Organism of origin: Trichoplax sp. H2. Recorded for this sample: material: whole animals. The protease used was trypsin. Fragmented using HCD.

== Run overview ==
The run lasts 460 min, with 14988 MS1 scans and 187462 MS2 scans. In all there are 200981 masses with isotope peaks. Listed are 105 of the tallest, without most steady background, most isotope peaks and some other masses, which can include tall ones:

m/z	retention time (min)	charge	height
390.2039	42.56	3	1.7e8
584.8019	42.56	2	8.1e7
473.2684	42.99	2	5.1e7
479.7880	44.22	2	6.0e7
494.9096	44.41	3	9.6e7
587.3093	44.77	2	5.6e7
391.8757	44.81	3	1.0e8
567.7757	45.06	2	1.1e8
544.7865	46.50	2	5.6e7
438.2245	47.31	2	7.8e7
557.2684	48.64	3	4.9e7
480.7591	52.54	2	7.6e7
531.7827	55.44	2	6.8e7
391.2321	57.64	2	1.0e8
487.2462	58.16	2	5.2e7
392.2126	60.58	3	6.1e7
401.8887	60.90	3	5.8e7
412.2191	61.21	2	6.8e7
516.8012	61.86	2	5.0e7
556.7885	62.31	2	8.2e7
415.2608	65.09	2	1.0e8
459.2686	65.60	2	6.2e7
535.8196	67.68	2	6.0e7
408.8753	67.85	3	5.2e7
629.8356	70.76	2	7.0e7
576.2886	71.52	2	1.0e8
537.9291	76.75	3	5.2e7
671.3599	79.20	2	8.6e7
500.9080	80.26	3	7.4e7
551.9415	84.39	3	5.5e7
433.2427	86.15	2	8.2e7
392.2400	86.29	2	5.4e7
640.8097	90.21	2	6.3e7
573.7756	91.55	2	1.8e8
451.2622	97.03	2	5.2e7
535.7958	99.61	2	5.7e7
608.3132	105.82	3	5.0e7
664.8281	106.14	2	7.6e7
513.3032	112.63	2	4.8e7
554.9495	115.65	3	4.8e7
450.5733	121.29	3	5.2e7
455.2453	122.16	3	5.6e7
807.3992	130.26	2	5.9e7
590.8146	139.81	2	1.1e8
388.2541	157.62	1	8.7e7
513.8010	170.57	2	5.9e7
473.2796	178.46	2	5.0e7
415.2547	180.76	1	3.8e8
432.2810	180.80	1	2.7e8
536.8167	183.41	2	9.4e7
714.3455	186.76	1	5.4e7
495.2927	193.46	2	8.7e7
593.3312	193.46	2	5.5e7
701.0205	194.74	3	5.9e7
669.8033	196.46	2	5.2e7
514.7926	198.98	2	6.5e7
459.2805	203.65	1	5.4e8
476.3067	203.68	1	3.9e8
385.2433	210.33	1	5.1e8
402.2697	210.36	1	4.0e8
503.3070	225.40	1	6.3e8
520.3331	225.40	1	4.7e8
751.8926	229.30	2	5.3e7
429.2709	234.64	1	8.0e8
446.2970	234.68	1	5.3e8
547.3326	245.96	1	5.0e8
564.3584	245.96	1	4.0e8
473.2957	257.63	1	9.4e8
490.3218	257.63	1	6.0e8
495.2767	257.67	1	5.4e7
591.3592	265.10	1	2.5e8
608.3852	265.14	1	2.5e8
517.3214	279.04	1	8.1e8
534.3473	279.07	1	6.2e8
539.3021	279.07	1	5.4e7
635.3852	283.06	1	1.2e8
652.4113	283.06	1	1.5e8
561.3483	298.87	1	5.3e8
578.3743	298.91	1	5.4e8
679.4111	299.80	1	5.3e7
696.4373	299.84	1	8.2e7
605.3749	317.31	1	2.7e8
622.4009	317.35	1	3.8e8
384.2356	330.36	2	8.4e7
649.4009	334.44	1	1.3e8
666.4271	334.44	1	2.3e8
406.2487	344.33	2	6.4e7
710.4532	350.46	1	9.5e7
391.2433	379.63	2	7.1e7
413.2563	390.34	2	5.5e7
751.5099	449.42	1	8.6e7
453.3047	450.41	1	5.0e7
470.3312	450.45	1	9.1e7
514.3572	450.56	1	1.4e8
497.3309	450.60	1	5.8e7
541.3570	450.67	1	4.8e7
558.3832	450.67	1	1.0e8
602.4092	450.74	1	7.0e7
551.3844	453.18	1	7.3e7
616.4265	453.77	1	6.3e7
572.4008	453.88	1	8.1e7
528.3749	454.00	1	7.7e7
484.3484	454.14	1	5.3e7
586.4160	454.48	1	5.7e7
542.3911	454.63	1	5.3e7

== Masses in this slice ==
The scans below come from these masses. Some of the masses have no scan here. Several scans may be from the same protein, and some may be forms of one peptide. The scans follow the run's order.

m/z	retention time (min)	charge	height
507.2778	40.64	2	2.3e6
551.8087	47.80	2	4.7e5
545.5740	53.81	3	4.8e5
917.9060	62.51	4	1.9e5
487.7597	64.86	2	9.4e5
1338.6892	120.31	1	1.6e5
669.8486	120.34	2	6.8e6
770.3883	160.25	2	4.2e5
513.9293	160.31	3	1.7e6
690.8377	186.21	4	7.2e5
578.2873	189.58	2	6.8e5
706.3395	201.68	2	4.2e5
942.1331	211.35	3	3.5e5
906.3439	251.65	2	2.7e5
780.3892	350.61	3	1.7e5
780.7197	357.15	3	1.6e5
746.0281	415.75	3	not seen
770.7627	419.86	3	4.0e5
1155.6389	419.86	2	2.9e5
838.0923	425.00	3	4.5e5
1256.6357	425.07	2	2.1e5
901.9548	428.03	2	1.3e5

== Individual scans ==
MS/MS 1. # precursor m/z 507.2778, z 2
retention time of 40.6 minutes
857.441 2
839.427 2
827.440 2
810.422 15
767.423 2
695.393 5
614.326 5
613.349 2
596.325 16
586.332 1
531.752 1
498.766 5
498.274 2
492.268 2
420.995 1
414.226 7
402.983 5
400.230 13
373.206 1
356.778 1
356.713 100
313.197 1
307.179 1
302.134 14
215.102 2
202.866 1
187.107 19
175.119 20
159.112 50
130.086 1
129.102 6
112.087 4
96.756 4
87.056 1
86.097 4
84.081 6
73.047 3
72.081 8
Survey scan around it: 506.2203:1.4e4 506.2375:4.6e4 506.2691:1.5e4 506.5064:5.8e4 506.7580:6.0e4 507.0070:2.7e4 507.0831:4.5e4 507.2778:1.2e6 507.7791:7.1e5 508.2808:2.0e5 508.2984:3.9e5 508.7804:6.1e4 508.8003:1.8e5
Peak identities:
72.08	immonium V
112.09	immonium R-NH3
159.11	a2
175.12	y1
187.11	b2
215.10	int. VD
302.13	b3
307.18	y5++
313.20	int. VGR
356.71	y6++
400.23	y3
414.23	y7++
498.27	prec-H2O++
498.77	prec-NH3++
586.33	a6
613.35	y5
614.33	b6
695.39	y6-NH3
810.42	y7-NH3
827.44	y7
839.43	b8
Candidates, best first:
  SVDVGRPQR, 99%
Protein: APAF-1 helical domain-containing protein (TRIADDRAFT_62462, B3SDV6, Trichoplax adhaerens)

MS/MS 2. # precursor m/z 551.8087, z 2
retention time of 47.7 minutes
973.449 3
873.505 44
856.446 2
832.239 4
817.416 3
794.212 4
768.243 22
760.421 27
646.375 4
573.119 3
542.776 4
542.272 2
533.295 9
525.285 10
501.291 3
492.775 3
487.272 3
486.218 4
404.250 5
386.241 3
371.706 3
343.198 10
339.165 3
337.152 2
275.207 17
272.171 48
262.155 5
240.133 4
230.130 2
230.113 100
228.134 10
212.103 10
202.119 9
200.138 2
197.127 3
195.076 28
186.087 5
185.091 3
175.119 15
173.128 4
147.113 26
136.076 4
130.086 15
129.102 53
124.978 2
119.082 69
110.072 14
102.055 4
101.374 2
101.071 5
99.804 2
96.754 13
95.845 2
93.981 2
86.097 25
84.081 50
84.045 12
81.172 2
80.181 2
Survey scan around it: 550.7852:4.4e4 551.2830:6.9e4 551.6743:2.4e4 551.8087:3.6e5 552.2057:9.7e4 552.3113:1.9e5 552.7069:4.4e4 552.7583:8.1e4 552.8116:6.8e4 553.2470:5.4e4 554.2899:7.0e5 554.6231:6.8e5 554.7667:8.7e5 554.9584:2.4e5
Peak identities:
84.05	immonium E-H2O
84.08	immonium K-NH3
86.10	immonium L/I
101.07	immonium Q
102.06	immonium E
129.10	y1-H2O
130.09	y1-NH3
147.11	y1
200.14	int. IN-CO
202.12	a2
212.10	b2-H2O
228.13	int. IN
230.11	b2
275.21	y2
343.20	b3
371.71	y6-H2O++
386.24	y3-H2O
404.25	y3
486.22	int. NIEE
492.78	y8-NH3++
501.29	y8++
533.30	y4
646.38	y5
760.42	y6
873.51	y7
Candidates, best first:
  TQINIEEKK, 99%
Protein: Uncharacterized protein (TRIADDRAFT_64182, B3S4P9, Trichoplax adhaerens)

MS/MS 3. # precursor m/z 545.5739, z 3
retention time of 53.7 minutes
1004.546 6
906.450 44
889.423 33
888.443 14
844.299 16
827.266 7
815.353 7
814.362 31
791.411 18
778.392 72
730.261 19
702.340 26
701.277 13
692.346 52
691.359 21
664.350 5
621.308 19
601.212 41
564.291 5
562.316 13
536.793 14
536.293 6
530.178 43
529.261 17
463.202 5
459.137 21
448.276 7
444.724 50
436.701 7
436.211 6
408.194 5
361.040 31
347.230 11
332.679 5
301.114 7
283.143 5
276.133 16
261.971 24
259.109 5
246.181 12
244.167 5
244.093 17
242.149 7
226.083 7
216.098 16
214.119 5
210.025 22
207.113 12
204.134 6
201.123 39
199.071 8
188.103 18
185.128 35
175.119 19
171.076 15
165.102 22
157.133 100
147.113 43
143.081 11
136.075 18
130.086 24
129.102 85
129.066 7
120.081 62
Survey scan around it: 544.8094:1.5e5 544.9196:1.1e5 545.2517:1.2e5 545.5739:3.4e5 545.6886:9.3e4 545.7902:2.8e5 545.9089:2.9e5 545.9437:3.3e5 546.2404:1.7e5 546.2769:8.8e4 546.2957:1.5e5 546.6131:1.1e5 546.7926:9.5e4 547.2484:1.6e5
Peak identities: none
Candidates, best first: no reliable match

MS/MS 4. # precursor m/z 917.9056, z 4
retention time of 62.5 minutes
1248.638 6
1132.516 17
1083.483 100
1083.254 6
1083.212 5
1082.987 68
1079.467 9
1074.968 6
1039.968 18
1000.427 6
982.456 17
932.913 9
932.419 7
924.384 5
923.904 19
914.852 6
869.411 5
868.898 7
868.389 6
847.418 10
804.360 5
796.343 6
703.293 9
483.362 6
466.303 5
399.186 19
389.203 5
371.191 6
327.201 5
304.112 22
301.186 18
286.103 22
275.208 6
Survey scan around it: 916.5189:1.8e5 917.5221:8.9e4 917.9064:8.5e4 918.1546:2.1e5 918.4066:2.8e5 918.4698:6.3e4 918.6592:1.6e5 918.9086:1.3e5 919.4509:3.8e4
Peak identities:
275.21	y2
286.10	b3-H2O
304.11	b3
399.19	b4-H2O
847.42	y8
868.39	y16++
868.90	y16++ isotope
923.90	y17-NH3++
932.42	y17++
932.91	y17++ isotope
1082.99	y20++
1083.48	y20++ isotope
1132.52	y21++
1248.64	y12
Candidates, best first:
  SESLSNQQDSSNQVSDVQEQDDSKADGNNESAKK, 60%
Protein: Uncharacterized protein (TRIADDRAFT_64182, B3S4P9, Trichoplax adhaerens), if the peptide is right

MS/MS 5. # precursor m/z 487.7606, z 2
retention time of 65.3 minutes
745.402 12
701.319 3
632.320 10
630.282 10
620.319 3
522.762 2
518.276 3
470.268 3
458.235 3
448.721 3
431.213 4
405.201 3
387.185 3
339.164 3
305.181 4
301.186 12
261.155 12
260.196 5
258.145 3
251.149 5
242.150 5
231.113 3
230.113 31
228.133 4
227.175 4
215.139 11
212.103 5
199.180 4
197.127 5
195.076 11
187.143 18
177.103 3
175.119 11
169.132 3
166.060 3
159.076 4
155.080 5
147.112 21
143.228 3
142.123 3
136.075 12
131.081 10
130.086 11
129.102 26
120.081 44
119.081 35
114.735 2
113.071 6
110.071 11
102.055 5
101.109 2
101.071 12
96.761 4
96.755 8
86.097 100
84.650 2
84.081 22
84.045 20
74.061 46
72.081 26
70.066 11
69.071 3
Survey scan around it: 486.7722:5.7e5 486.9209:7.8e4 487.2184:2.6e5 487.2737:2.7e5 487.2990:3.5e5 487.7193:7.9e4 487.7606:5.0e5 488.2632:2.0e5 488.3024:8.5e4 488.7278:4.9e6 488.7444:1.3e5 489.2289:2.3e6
Against scan 2, the neutral mass is about 128.10 Da lighter. Shared peaks include that scan's b2 and y1. Shifted by that mass: that scan's y4 to 405.20 (y3 here), y5 to 518.28 (y4 here), y6 to 632.32 (y5 here), y7 to 745.40 (y6 here).
Peak identities:
74.06	a1
84.05	immonium E-H2O
84.08	immonium K-NH3
86.10	immonium L/I
101.07	immonium Q
102.06	immonium E
129.10	y1-H2O
130.09	y1-NH3
147.11	y1
212.10	b2-H2O
230.11	b2
258.15	y2-H2O
387.19	y3-H2O
405.20	y3
518.28	y4
632.32	y5
745.40	y6
Candidates, best first:
  TQINIEEK, 99%
Protein: Uncharacterized protein (TRIADDRAFT_64182, B3S4P9, Trichoplax adhaerens)

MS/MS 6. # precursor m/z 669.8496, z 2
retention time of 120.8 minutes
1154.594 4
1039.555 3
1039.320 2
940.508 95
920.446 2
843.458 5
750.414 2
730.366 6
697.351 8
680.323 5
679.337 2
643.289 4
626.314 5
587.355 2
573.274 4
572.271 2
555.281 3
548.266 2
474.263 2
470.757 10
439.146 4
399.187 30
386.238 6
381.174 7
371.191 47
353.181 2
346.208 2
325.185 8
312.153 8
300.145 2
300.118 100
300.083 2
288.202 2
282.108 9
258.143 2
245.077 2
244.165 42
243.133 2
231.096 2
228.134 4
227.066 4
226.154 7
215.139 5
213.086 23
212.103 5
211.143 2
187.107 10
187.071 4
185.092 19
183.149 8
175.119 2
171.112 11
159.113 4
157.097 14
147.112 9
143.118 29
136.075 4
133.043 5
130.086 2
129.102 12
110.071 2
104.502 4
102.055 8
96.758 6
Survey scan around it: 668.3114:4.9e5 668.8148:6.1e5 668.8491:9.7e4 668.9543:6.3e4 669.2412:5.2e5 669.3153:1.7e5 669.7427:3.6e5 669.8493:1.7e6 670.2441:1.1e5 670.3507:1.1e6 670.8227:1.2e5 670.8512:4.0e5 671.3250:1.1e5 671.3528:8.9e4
Peak identities:
102.06	immonium E
129.10	y1-H2O
130.09	y1-NH3
147.11	y1
157.10	a2
183.15	int. PI-CO
185.09	b2
211.14	int. PI
213.09	int. PD
226.15	y2-H2O
228.13	int. IN
231.10	int. TE
244.17	y2
282.11	b3-H2O
300.12	b3
312.15	int. PDV
325.19	int. PIN
371.19	a4
381.17	b4-H2O
386.24	y4
399.19	b4
470.76	y9++
626.31	int. PINTEA
730.37	y7
843.46	y8
940.51	y9
1154.59	y11
Candidates, best first:
  SPDVPINTEAAPK, 99%
Protein: Uncharacterized protein (TRIADDRAFT_64182, B3S4P9, Trichoplax adhaerens)

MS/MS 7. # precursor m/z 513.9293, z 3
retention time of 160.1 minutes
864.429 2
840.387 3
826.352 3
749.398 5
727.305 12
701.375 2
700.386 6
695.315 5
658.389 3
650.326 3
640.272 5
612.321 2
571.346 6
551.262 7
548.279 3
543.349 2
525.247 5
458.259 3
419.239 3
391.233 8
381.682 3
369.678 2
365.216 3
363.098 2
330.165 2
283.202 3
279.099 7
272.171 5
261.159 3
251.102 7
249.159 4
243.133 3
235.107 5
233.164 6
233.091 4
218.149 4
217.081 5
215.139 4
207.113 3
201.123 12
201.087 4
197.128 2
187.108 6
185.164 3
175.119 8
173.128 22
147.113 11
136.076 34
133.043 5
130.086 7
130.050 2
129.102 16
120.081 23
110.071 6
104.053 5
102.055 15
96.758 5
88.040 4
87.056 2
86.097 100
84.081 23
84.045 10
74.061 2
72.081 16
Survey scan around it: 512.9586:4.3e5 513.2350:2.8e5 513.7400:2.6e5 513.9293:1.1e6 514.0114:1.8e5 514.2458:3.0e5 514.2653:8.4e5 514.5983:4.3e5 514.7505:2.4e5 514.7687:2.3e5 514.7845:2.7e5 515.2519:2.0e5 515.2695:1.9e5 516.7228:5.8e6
Peak identities:
74.06	y1++
84.05	immonium E-H2O
84.08	immonium K-NH3
86.10	immonium L/I
88.04	immonium D
102.06	immonium E
120.08	immonium F
129.10	y1-H2O
130.09	y1-NH3
133.04	immonium C(cam)
147.11	y1
201.12	y2-NH3
215.14	int. IE-CO
217.08	int. ES
218.15	y2
243.13	int. IE
330.17	int. IES
363.10	int. SDC[Carbamidomethyl]
365.22	y3
458.26	b4
525.25	y4
543.35	a5
571.35	b5
640.27	y5
700.39	b6
727.31	y6
840.39	y7
Candidates, best first:
  KIESLELSDC[Carbamidomethyl]FAK, 99%
Protein: Uncharacterized protein (TRIADDRAFT_64182, B3S4P9, Trichoplax adhaerens)

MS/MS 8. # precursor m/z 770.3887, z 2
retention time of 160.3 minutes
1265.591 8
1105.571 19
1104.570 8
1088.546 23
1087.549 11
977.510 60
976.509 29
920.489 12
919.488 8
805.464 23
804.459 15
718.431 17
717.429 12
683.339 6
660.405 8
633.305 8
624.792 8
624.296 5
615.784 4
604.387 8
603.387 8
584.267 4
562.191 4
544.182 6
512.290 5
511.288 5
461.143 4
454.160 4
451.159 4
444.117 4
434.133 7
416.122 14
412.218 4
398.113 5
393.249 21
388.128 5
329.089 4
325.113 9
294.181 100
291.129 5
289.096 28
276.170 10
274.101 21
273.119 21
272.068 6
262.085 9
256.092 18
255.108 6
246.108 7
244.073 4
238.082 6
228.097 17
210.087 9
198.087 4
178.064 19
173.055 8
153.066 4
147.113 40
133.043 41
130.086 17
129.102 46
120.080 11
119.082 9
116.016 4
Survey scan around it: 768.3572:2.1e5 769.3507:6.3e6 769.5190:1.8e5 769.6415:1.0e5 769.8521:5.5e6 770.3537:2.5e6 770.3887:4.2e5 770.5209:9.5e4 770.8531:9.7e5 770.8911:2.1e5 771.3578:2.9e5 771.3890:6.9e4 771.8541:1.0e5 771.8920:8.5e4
Peak identities:
120.08	immonium F
129.10	y1-H2O
130.09	y1-NH3
133.04	immonium C(cam)
147.11	y1
Candidates, best first:
  KIESLELSDC[Carbamidomethyl]FAK, 55%
Protein: Uncharacterized protein (TRIADDRAFT_64182, B3S4P9, Trichoplax adhaerens), if the peptide is right
Further peaks fit a co-eluting peptide: DGTC[Carbamidomethyl]QGDSGGPLVFK, charge 2, m/z 769.35; its peaks: b2 173.06, b3 274.10, y2 294.18, y3 393.25, b4 434.13, b5 562.19, y5 603.39, y6 660.41, y7 717.43, y8 804.46, y9 919.49, y10 976.51, y11 1104.57

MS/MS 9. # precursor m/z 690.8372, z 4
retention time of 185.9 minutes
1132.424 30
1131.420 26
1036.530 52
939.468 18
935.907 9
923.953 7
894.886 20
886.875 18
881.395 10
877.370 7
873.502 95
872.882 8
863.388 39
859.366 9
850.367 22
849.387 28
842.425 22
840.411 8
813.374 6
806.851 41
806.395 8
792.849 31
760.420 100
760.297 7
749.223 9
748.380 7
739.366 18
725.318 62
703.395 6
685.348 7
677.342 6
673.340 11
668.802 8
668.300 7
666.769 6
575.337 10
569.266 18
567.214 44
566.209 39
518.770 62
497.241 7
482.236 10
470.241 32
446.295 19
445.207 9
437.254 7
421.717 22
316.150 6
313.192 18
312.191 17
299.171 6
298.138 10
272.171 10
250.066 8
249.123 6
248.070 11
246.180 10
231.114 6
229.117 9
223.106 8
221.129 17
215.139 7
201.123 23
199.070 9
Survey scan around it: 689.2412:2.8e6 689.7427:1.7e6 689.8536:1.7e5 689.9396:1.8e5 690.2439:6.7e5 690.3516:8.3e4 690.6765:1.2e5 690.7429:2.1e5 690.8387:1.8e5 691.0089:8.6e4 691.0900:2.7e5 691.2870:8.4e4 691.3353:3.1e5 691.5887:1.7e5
Peak identities:
199.07	b2-H2O
215.14	y4-NH3++
246.18	y2
298.14	b3-H2O
299.17	int. IGQ
316.15	b3
437.25	y8++
445.21	b4-H2O
446.30	y4
575.34	y5
703.40	y6
760.42	y7
850.37	b16-H2O++
859.37	b16++
873.50	y8
894.89	b17++
935.91	b18-NH3++
Candidates, best first:
  ESVFLHADDKDGSSDNAVIGQESIVK, 90%
Protein: Uncharacterized protein (TRIADDRAFT_64182, B3S4P9, Trichoplax adhaerens)

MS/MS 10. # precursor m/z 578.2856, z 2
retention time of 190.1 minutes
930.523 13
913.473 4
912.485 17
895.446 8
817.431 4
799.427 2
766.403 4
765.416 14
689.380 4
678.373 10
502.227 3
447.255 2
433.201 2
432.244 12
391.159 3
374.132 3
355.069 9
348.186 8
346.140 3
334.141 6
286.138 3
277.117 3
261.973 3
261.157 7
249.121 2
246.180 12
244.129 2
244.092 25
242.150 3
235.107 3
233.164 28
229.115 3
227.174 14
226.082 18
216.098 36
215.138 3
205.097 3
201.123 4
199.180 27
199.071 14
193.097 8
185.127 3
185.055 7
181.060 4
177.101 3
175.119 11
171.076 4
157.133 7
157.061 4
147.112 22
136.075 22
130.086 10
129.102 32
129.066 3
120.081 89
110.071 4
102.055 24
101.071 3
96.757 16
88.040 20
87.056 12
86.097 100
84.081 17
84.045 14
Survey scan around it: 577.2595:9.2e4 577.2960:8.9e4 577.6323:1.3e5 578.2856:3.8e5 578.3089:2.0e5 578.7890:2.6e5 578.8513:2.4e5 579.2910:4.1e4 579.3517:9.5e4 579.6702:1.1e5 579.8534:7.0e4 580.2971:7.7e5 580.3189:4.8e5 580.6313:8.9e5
Peak identities:
84.05	immonium E-H2O
84.08	immonium K-NH3
87.06	a1
102.06	immonium E
120.08	immonium F
129.10	y1-H2O
130.09	y1-NH3
147.11	y1
216.10	a2
226.08	b2-H2O
244.09	b2
246.18	y2
286.14	int. GEV
334.14	int. FGE
374.13	b3-NH3
391.16	b3
432.24	y4
678.37	y6
765.42	y7
895.45	y8-NH3
912.49	y8
Candidates, best first:
  NEFSVFGEVK, 99%
Protein: Uncharacterized protein (TRIADDRAFT_64182, B3S4P9, Trichoplax adhaerens)

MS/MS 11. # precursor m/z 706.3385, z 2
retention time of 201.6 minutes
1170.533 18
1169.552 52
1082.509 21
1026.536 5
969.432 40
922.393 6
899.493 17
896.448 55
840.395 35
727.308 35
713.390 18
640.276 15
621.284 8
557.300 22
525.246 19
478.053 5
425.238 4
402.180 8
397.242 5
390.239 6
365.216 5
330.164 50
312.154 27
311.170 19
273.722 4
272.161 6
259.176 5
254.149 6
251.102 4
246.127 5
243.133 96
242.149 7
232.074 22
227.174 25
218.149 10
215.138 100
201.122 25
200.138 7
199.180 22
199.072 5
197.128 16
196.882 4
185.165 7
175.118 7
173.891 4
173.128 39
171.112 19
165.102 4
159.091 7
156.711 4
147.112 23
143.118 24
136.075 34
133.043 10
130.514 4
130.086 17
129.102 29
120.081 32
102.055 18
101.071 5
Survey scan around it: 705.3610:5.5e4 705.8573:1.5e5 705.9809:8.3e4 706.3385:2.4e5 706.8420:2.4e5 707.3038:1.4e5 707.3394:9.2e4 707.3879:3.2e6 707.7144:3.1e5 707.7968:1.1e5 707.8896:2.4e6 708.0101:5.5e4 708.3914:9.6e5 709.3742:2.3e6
Relative to scan 7, this peptide measures about 128.10 Da lighter. Recurring here: scan 7's y1, y2, y3, y4, y5, y6 and y7. Shifted by that mass: that scan's b4 to 330.16 (b3 here).
Peak identities:
102.06	immonium E
120.08	immonium F
129.10	y1-H2O
130.09	y1-NH3
133.04	immonium C(cam)
147.11	y1
200.14	y2-H2O
201.12	y2-NH3
215.14	a2
218.15	y2
243.13	b2
312.15	b3-H2O
330.16	b3
365.22	y3
425.24	b4-H2O
525.25	y4
640.28	y5
727.31	y6
840.40	y7
969.43	y8
1082.51	y9
1169.55	y10
Candidates, best first:
  IESLELSDC[Carbamidomethyl]FAK, 90%
Protein: Uncharacterized protein (TRIADDRAFT_64182, B3S4P9, Trichoplax adhaerens)

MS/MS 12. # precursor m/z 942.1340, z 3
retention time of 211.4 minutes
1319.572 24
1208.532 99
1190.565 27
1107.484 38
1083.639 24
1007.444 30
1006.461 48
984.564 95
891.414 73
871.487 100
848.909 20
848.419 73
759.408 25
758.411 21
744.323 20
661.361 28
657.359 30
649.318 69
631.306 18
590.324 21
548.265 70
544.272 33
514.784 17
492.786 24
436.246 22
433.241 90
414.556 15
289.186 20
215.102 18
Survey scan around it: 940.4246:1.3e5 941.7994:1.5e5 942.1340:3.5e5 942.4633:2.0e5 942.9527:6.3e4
Peak identities: none
Candidates, best first: not identified

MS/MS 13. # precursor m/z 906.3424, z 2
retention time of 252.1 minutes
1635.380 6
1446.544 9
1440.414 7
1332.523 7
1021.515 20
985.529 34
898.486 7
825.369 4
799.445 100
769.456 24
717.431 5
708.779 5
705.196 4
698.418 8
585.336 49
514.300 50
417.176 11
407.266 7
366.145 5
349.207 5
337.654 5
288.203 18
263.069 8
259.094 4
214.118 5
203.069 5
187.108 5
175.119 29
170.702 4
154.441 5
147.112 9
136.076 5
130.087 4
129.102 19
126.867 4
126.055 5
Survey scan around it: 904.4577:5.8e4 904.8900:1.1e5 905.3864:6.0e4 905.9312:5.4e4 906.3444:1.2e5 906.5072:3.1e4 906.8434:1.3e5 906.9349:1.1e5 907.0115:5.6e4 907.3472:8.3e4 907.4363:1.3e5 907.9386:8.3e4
Peak identities: none
Candidates, best first: no peptide assigned

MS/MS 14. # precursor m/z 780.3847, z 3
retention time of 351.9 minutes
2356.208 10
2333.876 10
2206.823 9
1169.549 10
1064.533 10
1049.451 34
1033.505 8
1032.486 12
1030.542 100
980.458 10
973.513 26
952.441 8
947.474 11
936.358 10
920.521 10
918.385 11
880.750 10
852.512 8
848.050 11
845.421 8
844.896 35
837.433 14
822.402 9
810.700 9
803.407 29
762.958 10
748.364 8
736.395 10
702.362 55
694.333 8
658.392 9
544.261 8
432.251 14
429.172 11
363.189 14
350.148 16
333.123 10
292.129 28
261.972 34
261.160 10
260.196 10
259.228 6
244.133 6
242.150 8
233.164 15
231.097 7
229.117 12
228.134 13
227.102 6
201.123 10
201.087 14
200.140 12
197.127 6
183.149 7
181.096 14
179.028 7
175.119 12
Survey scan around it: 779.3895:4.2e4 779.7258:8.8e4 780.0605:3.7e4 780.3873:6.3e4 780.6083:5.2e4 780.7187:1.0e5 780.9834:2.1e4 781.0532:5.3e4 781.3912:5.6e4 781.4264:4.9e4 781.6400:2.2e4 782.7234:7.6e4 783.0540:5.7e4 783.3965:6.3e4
Peak identities:
228.13	int. IGG
363.19	y3
429.17	b4
702.36	y6
803.41	y7
936.36	b8
947.47	y17-NH3++
973.51	y9
1030.54	y10
1049.45	b9
Candidates, best first:
  DGQQTDYQIFIGGLTPEISEK, 90%
Protein: Uncharacterized protein (TRIADDRAFT_64182, B3S4P9, Trichoplax adhaerens)

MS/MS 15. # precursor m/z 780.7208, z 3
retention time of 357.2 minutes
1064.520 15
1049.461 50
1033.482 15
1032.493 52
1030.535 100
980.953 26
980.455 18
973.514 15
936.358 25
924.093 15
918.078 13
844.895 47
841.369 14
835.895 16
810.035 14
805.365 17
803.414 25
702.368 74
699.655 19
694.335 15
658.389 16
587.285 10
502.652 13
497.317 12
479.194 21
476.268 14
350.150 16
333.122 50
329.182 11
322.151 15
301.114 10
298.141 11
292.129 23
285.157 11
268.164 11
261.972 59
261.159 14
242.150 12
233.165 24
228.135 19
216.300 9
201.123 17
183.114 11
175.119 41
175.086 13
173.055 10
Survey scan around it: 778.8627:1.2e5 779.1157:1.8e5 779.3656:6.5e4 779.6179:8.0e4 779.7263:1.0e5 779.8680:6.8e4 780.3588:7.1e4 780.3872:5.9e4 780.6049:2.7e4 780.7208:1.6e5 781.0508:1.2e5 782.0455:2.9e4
Peak identities:
173.06	b2
228.14	int. IGG
301.11	b3
329.18	int. GGLT
476.27	y4
702.37	y6
803.41	y7
936.36	b8
973.51	y9
1030.54	y10
1049.46	b9
Candidates, best first:
  DGQQTDYQIFIGGLTPEISEK via the M+1 peak, 90%
Protein: Uncharacterized protein (TRIADDRAFT_64182, B3S4P9, Trichoplax adhaerens)

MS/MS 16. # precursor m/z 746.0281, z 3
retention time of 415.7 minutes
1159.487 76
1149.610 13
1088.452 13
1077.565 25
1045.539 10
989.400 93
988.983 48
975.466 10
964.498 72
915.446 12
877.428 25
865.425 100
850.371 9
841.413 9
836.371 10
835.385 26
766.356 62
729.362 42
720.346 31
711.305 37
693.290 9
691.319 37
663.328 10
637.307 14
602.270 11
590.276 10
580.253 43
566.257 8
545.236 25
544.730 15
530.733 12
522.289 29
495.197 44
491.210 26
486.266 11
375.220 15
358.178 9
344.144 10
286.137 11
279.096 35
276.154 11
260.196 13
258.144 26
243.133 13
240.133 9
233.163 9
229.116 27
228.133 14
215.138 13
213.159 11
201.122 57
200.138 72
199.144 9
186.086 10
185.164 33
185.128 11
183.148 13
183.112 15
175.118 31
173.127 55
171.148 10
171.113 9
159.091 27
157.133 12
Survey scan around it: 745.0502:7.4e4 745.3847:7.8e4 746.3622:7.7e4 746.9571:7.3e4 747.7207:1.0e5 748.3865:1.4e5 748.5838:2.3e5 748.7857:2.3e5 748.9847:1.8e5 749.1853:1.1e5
Peak identities:
157.13	int. AL-CO
171.11	int. VA
171.15	int. VV-CO
185.13	int. AL
185.16	int. LV-CO
186.09	b2
199.14	int. VV
201.12	int. VE-CO
213.16	int. LV
229.12	int. VE
258.14	y2-H2O
276.15	y2
279.10	int. YD
286.14	int. DVA
344.14	int. VED
375.22	y3
491.21	int. VEDF
495.20	b9++
522.29	y4
544.73	b10++
580.25	b11++
637.31	y5
693.29	b7-H2O
711.31	b7
766.36	y6
865.43	y7
964.50	y8
989.40	b9
1077.57	y9
1088.45	b10
1159.49	b11
Candidates, best first:
  NASHDSVYDVALVVEDFVEK, 99%
Protein: VOC domain-containing protein (TRIADDRAFT_58263, B3S1B3, Trichoplax adhaerens)

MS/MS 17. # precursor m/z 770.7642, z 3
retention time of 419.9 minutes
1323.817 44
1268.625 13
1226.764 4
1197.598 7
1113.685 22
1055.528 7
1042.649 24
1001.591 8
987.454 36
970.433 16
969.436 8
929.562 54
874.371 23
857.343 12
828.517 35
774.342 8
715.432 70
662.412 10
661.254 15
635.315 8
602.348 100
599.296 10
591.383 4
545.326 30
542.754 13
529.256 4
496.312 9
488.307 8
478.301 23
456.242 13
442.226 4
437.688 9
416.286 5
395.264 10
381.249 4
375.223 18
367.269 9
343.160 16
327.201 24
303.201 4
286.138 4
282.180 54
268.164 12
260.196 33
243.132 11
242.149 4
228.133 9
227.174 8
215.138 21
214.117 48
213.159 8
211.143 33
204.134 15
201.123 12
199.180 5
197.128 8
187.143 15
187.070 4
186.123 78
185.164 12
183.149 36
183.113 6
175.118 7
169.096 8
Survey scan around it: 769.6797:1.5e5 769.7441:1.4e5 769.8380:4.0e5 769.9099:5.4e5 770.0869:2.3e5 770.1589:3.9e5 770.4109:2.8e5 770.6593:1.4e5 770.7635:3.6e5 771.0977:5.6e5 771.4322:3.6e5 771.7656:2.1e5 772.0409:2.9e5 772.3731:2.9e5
Peak identities:
183.15	int. LP-CO
185.16	int. VI-CO
186.12	a2
187.14	int. IT-CO
197.13	int. IT-H2O
199.18	int. LI-CO
211.14	int. LP
213.16	int. VI
214.12	b2
215.14	int. IT
227.17	int. LI
228.13	int. IGG
260.20	y2
268.16	int. GLP
282.18	int. PLA
286.14	int. GLD
327.20	b3
343.16	int. GGLD
375.22	y3
381.25	int. GLPL
395.26	int. LPLA
442.23	b4
488.31	y4
496.31	int. PLAIT
529.26	b5
545.33	y5
602.35	y6
662.41	y13++
715.43	y7
828.52	y8
857.34	b8-NH3
874.37	b8
929.56	y9
969.44	b9-H2O
970.43	b9-NH3
987.45	b9
1042.65	y10
1113.69	y11
1197.60	b11
1226.76	y12
1268.63	b12
1323.82	y13
Candidates, best first:
  NVIDSC[Carbamidomethyl]QGLPLAITLIGGLDLK, 99%
Protein: APAF-1 helical domain-containing protein (TRIADDRAFT_62462, B3SDV6, Trichoplax adhaerens)

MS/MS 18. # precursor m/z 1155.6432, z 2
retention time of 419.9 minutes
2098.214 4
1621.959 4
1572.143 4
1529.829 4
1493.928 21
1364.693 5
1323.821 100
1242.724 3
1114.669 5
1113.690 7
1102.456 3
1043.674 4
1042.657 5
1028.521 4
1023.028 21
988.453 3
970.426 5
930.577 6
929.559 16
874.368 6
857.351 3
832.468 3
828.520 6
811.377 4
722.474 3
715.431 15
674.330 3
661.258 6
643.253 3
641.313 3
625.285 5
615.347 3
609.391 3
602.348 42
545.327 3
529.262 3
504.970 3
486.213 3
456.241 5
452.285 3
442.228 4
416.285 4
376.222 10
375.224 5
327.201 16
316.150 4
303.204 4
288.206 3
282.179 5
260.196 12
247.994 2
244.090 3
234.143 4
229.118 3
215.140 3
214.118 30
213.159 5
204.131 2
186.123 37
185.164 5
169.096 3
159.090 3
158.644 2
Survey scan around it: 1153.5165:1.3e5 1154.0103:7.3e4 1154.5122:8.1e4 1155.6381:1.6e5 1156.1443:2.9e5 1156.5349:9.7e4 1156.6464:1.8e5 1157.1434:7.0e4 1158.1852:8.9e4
The same neutral mass as scan 17, at another charge and at about the same time. Recurring here: that scan's y5, y6, y7, y8, y9, y10, y11 and y13.
Peak identities:
185.16	int. VI-CO
186.12	a2
213.16	int. VI
214.12	b2
215.14	int. IT
229.12	int. ID
260.20	y2
282.18	int. PLA
316.15	int. IDS
327.20	b3
375.22	y3
442.23	b4
529.26	b5
545.33	y5
602.35	y6
609.39	int. PLAITL
715.43	y7
828.52	y8
857.35	b8-NH3
874.37	b8
929.56	y9
970.43	b9-NH3
1042.66	y10
1113.69	y11
1323.82	y13
1364.69	b13-NH3
1493.93	y15
Candidates, best first:
  NVIDSC[Carbamidomethyl]QGLPLAITLIGGLDLK, 99%
Protein: APAF-1 helical domain-containing protein (TRIADDRAFT_62462, B3SDV6, Trichoplax adhaerens)

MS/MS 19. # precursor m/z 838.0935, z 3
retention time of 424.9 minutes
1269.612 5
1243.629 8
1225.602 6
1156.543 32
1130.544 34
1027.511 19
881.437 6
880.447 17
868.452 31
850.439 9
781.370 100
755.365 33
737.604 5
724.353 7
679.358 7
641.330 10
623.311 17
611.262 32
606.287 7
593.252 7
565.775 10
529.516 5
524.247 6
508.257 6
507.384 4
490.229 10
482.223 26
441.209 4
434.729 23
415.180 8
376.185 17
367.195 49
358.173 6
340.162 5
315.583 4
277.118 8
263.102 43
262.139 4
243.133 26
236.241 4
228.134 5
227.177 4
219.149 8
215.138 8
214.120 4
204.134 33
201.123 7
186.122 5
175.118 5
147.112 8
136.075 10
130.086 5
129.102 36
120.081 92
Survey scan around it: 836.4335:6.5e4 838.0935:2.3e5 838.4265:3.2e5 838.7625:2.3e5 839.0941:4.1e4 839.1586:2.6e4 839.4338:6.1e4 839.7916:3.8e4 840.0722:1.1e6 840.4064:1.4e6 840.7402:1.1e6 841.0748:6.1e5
Peak identities:
120.08	immonium F
129.10	y1-H2O
130.09	y1-NH3
136.08	immonium Y
147.11	y1
186.12	y2-H2O
201.12	int. TV
204.13	y2
214.12	int. VN
215.14	int. IE-CO
227.18	int. LI
228.13	int. NI
243.13	int. IE
263.10	int. FD
277.12	int. EF
340.16	b3
367.20	y3
376.19	int. IFD
415.18	int. GIED
441.21	b4
482.22	y4
490.23	int. NIFD
524.25	b5-H2O
593.25	y5-H2O
611.26	y5
623.31	b6-H2O
641.33	b6
724.35	y6
755.37	b7
781.37	y7
850.44	b8-H2O
868.45	b8
880.45	y8
1027.51	y9
1130.54	b10
1156.54	y10
1225.60	b11-H2O
1243.63	b11
1269.61	y11
Candidates, best first:
  NPQTTVNIFDLIEFVGIEDYGK, 98%
Protein: APAF-1 helical domain-containing protein (TRIADDRAFT_62462, B3SDV6, Trichoplax adhaerens)

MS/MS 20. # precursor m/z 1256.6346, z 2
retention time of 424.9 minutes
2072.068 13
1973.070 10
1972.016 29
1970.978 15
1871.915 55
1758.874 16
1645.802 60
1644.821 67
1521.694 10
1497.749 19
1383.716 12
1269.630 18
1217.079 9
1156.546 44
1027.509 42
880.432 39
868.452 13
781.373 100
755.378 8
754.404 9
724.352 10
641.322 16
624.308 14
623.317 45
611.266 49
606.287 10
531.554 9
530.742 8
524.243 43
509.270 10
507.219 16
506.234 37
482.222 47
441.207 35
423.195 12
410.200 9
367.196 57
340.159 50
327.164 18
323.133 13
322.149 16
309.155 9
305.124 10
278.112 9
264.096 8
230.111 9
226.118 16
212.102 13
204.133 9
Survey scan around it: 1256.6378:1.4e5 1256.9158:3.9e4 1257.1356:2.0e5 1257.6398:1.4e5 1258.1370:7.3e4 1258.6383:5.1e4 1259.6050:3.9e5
Same neutral mass as scan 19, in a different charge state and at about the same time. Recurring here: scan 19's y4, y5, y6, y7, y8, y9, y10 and y11.
Peak identities:
204.13	y2
212.10	b2
226.12	int. PQ
230.11	int. QT
309.16	int. PQT-H2O
322.15	b3-H2O
323.13	b3-NH3
327.16	int. PQT
340.16	b3
367.20	y3
423.20	b4-H2O
441.21	b4
482.22	y4
524.24	b5-H2O
611.27	y5
623.32	b6-H2O
624.31	b6-NH3
641.32	b6
724.35	y6
755.38	b7
781.37	y7
868.45	b8
880.43	y8
1027.51	y9
1156.55	y10
1269.63	y11
1497.75	y13
1644.82	y14
1871.92	y16
1970.98	y17
2072.07	y18
Candidates, best first:
  NPQTTVNIFDLIEFVGIEDYGK, 99%
Protein: APAF-1 helical domain-containing protein (TRIADDRAFT_62462, B3SDV6, Trichoplax adhaerens)

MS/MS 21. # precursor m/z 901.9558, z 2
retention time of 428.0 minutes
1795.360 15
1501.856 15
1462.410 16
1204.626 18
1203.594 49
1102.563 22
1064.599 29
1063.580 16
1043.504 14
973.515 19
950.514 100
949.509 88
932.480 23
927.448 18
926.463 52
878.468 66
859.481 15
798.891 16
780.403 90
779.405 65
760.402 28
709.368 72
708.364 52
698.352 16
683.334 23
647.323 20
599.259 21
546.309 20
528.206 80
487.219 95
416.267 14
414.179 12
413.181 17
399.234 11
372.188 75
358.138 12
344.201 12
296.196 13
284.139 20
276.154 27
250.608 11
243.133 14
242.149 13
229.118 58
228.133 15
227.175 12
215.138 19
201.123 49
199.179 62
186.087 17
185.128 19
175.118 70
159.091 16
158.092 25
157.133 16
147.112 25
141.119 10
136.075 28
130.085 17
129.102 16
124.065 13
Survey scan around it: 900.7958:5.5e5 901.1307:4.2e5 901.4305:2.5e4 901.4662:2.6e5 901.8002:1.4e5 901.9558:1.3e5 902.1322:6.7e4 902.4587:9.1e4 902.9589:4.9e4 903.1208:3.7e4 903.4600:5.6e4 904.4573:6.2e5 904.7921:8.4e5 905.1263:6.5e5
Peak identities:
129.10	y1-H2O
130.09	y1-NH3
147.11	y1
276.15	y2
344.20	a3
372.19	b3
487.22	b4
647.32	y5
683.33	b6-H2O
760.40	y6
859.48	y7
973.52	y8
1043.50	b9
1102.56	y9
1203.59	y10
Candidates, best first:
  [Gln->pyro-Glu]-QFLDLTENVLEEIEK, 99%
Protein: Tetratricopeptide repeat protein 39B (TRIADDRAFT_28582, B3S3R1, Trichoplax adhaerens)

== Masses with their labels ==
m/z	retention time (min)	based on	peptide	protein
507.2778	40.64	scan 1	SVDVGRPQR	APAF-1 helical domain-containing protein (B3SDV6)
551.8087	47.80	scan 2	TQINIEEKK	Uncharacterized protein (B3S4P9)
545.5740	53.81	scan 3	unknown	-
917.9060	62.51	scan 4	SESLSNQQDSSNQVSDVQEQDDSKADGNNESAKK (uncertain)	Uncharacterized protein (B3S4P9), if the peptide is right
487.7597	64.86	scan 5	TQINIEEK	Uncharacterized protein (B3S4P9)
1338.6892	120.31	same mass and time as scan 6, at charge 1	SPDVPINTEAAPK	Uncharacterized protein (B3S4P9)
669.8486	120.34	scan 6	SPDVPINTEAAPK	Uncharacterized protein (B3S4P9)
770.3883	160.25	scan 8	KIESLELSDC[Carbamidomethyl]FAK (uncertain)	Uncharacterized protein (B3S4P9), if the peptide is right
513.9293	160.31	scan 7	KIESLELSDC[Carbamidomethyl]FAK	Uncharacterized protein (B3S4P9)
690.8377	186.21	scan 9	ESVFLHADDKDGSSDNAVIGQESIVK	Uncharacterized protein (B3S4P9)
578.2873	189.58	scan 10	NEFSVFGEVK	Uncharacterized protein (B3S4P9)
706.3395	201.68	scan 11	IESLELSDC[Carbamidomethyl]FAK	Uncharacterized protein (B3S4P9)
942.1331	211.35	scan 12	unknown	-
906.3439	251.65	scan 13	unknown	-
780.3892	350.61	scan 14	DGQQTDYQIFIGGLTPEISEK	Uncharacterized protein (B3S4P9)
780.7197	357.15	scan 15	DGQQTDYQIFIGGLTPEISEK via the M+1 peak	Uncharacterized protein (B3S4P9)
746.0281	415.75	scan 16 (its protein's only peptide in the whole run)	NASHDSVYDVALVVEDFVEK	VOC domain-containing protein (B3S1B3) (rests on one peptide)
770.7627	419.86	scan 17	NVIDSC[Carbamidomethyl]QGLPLAITLIGGLDLK	APAF-1 helical domain-containing protein (B3SDV6)
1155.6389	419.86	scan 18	NVIDSC[Carbamidomethyl]QGLPLAITLIGGLDLK	APAF-1 helical domain-containing protein (B3SDV6)
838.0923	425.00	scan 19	NPQTTVNIFDLIEFVGIEDYGK	APAF-1 helical domain-containing protein (B3SDV6)
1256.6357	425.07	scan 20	NPQTTVNIFDLIEFVGIEDYGK	APAF-1 helical domain-containing protein (B3SDV6)
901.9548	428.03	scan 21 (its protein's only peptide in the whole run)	[Gln->pyro-Glu]-QFLDLTENVLEEIEK	Tetratricopeptide repeat protein 39B (B3S3R1) (rests on one peptide)

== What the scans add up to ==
- Scans 1, 17, 18, 19 and 20: 3 peptides of APAF-1 helical domain-containing protein (TRIADDRAFT_62462, B3SDV6, Trichoplax adhaerens). These scans cover residues 68-89 and 739-769 of its 1033 residues.
- Scans 2, 5, 6, 7, 9, 10, 11, 14 and 15: 8 peptides of Uncharacterized protein (TRIADDRAFT_64182, B3S4P9, Trichoplax adhaerens). These scans cover residues 44-82, 260-272, 311-331, 335-344 and 380-388 of its 432 residues. Scans 4 and 8 may belong here too.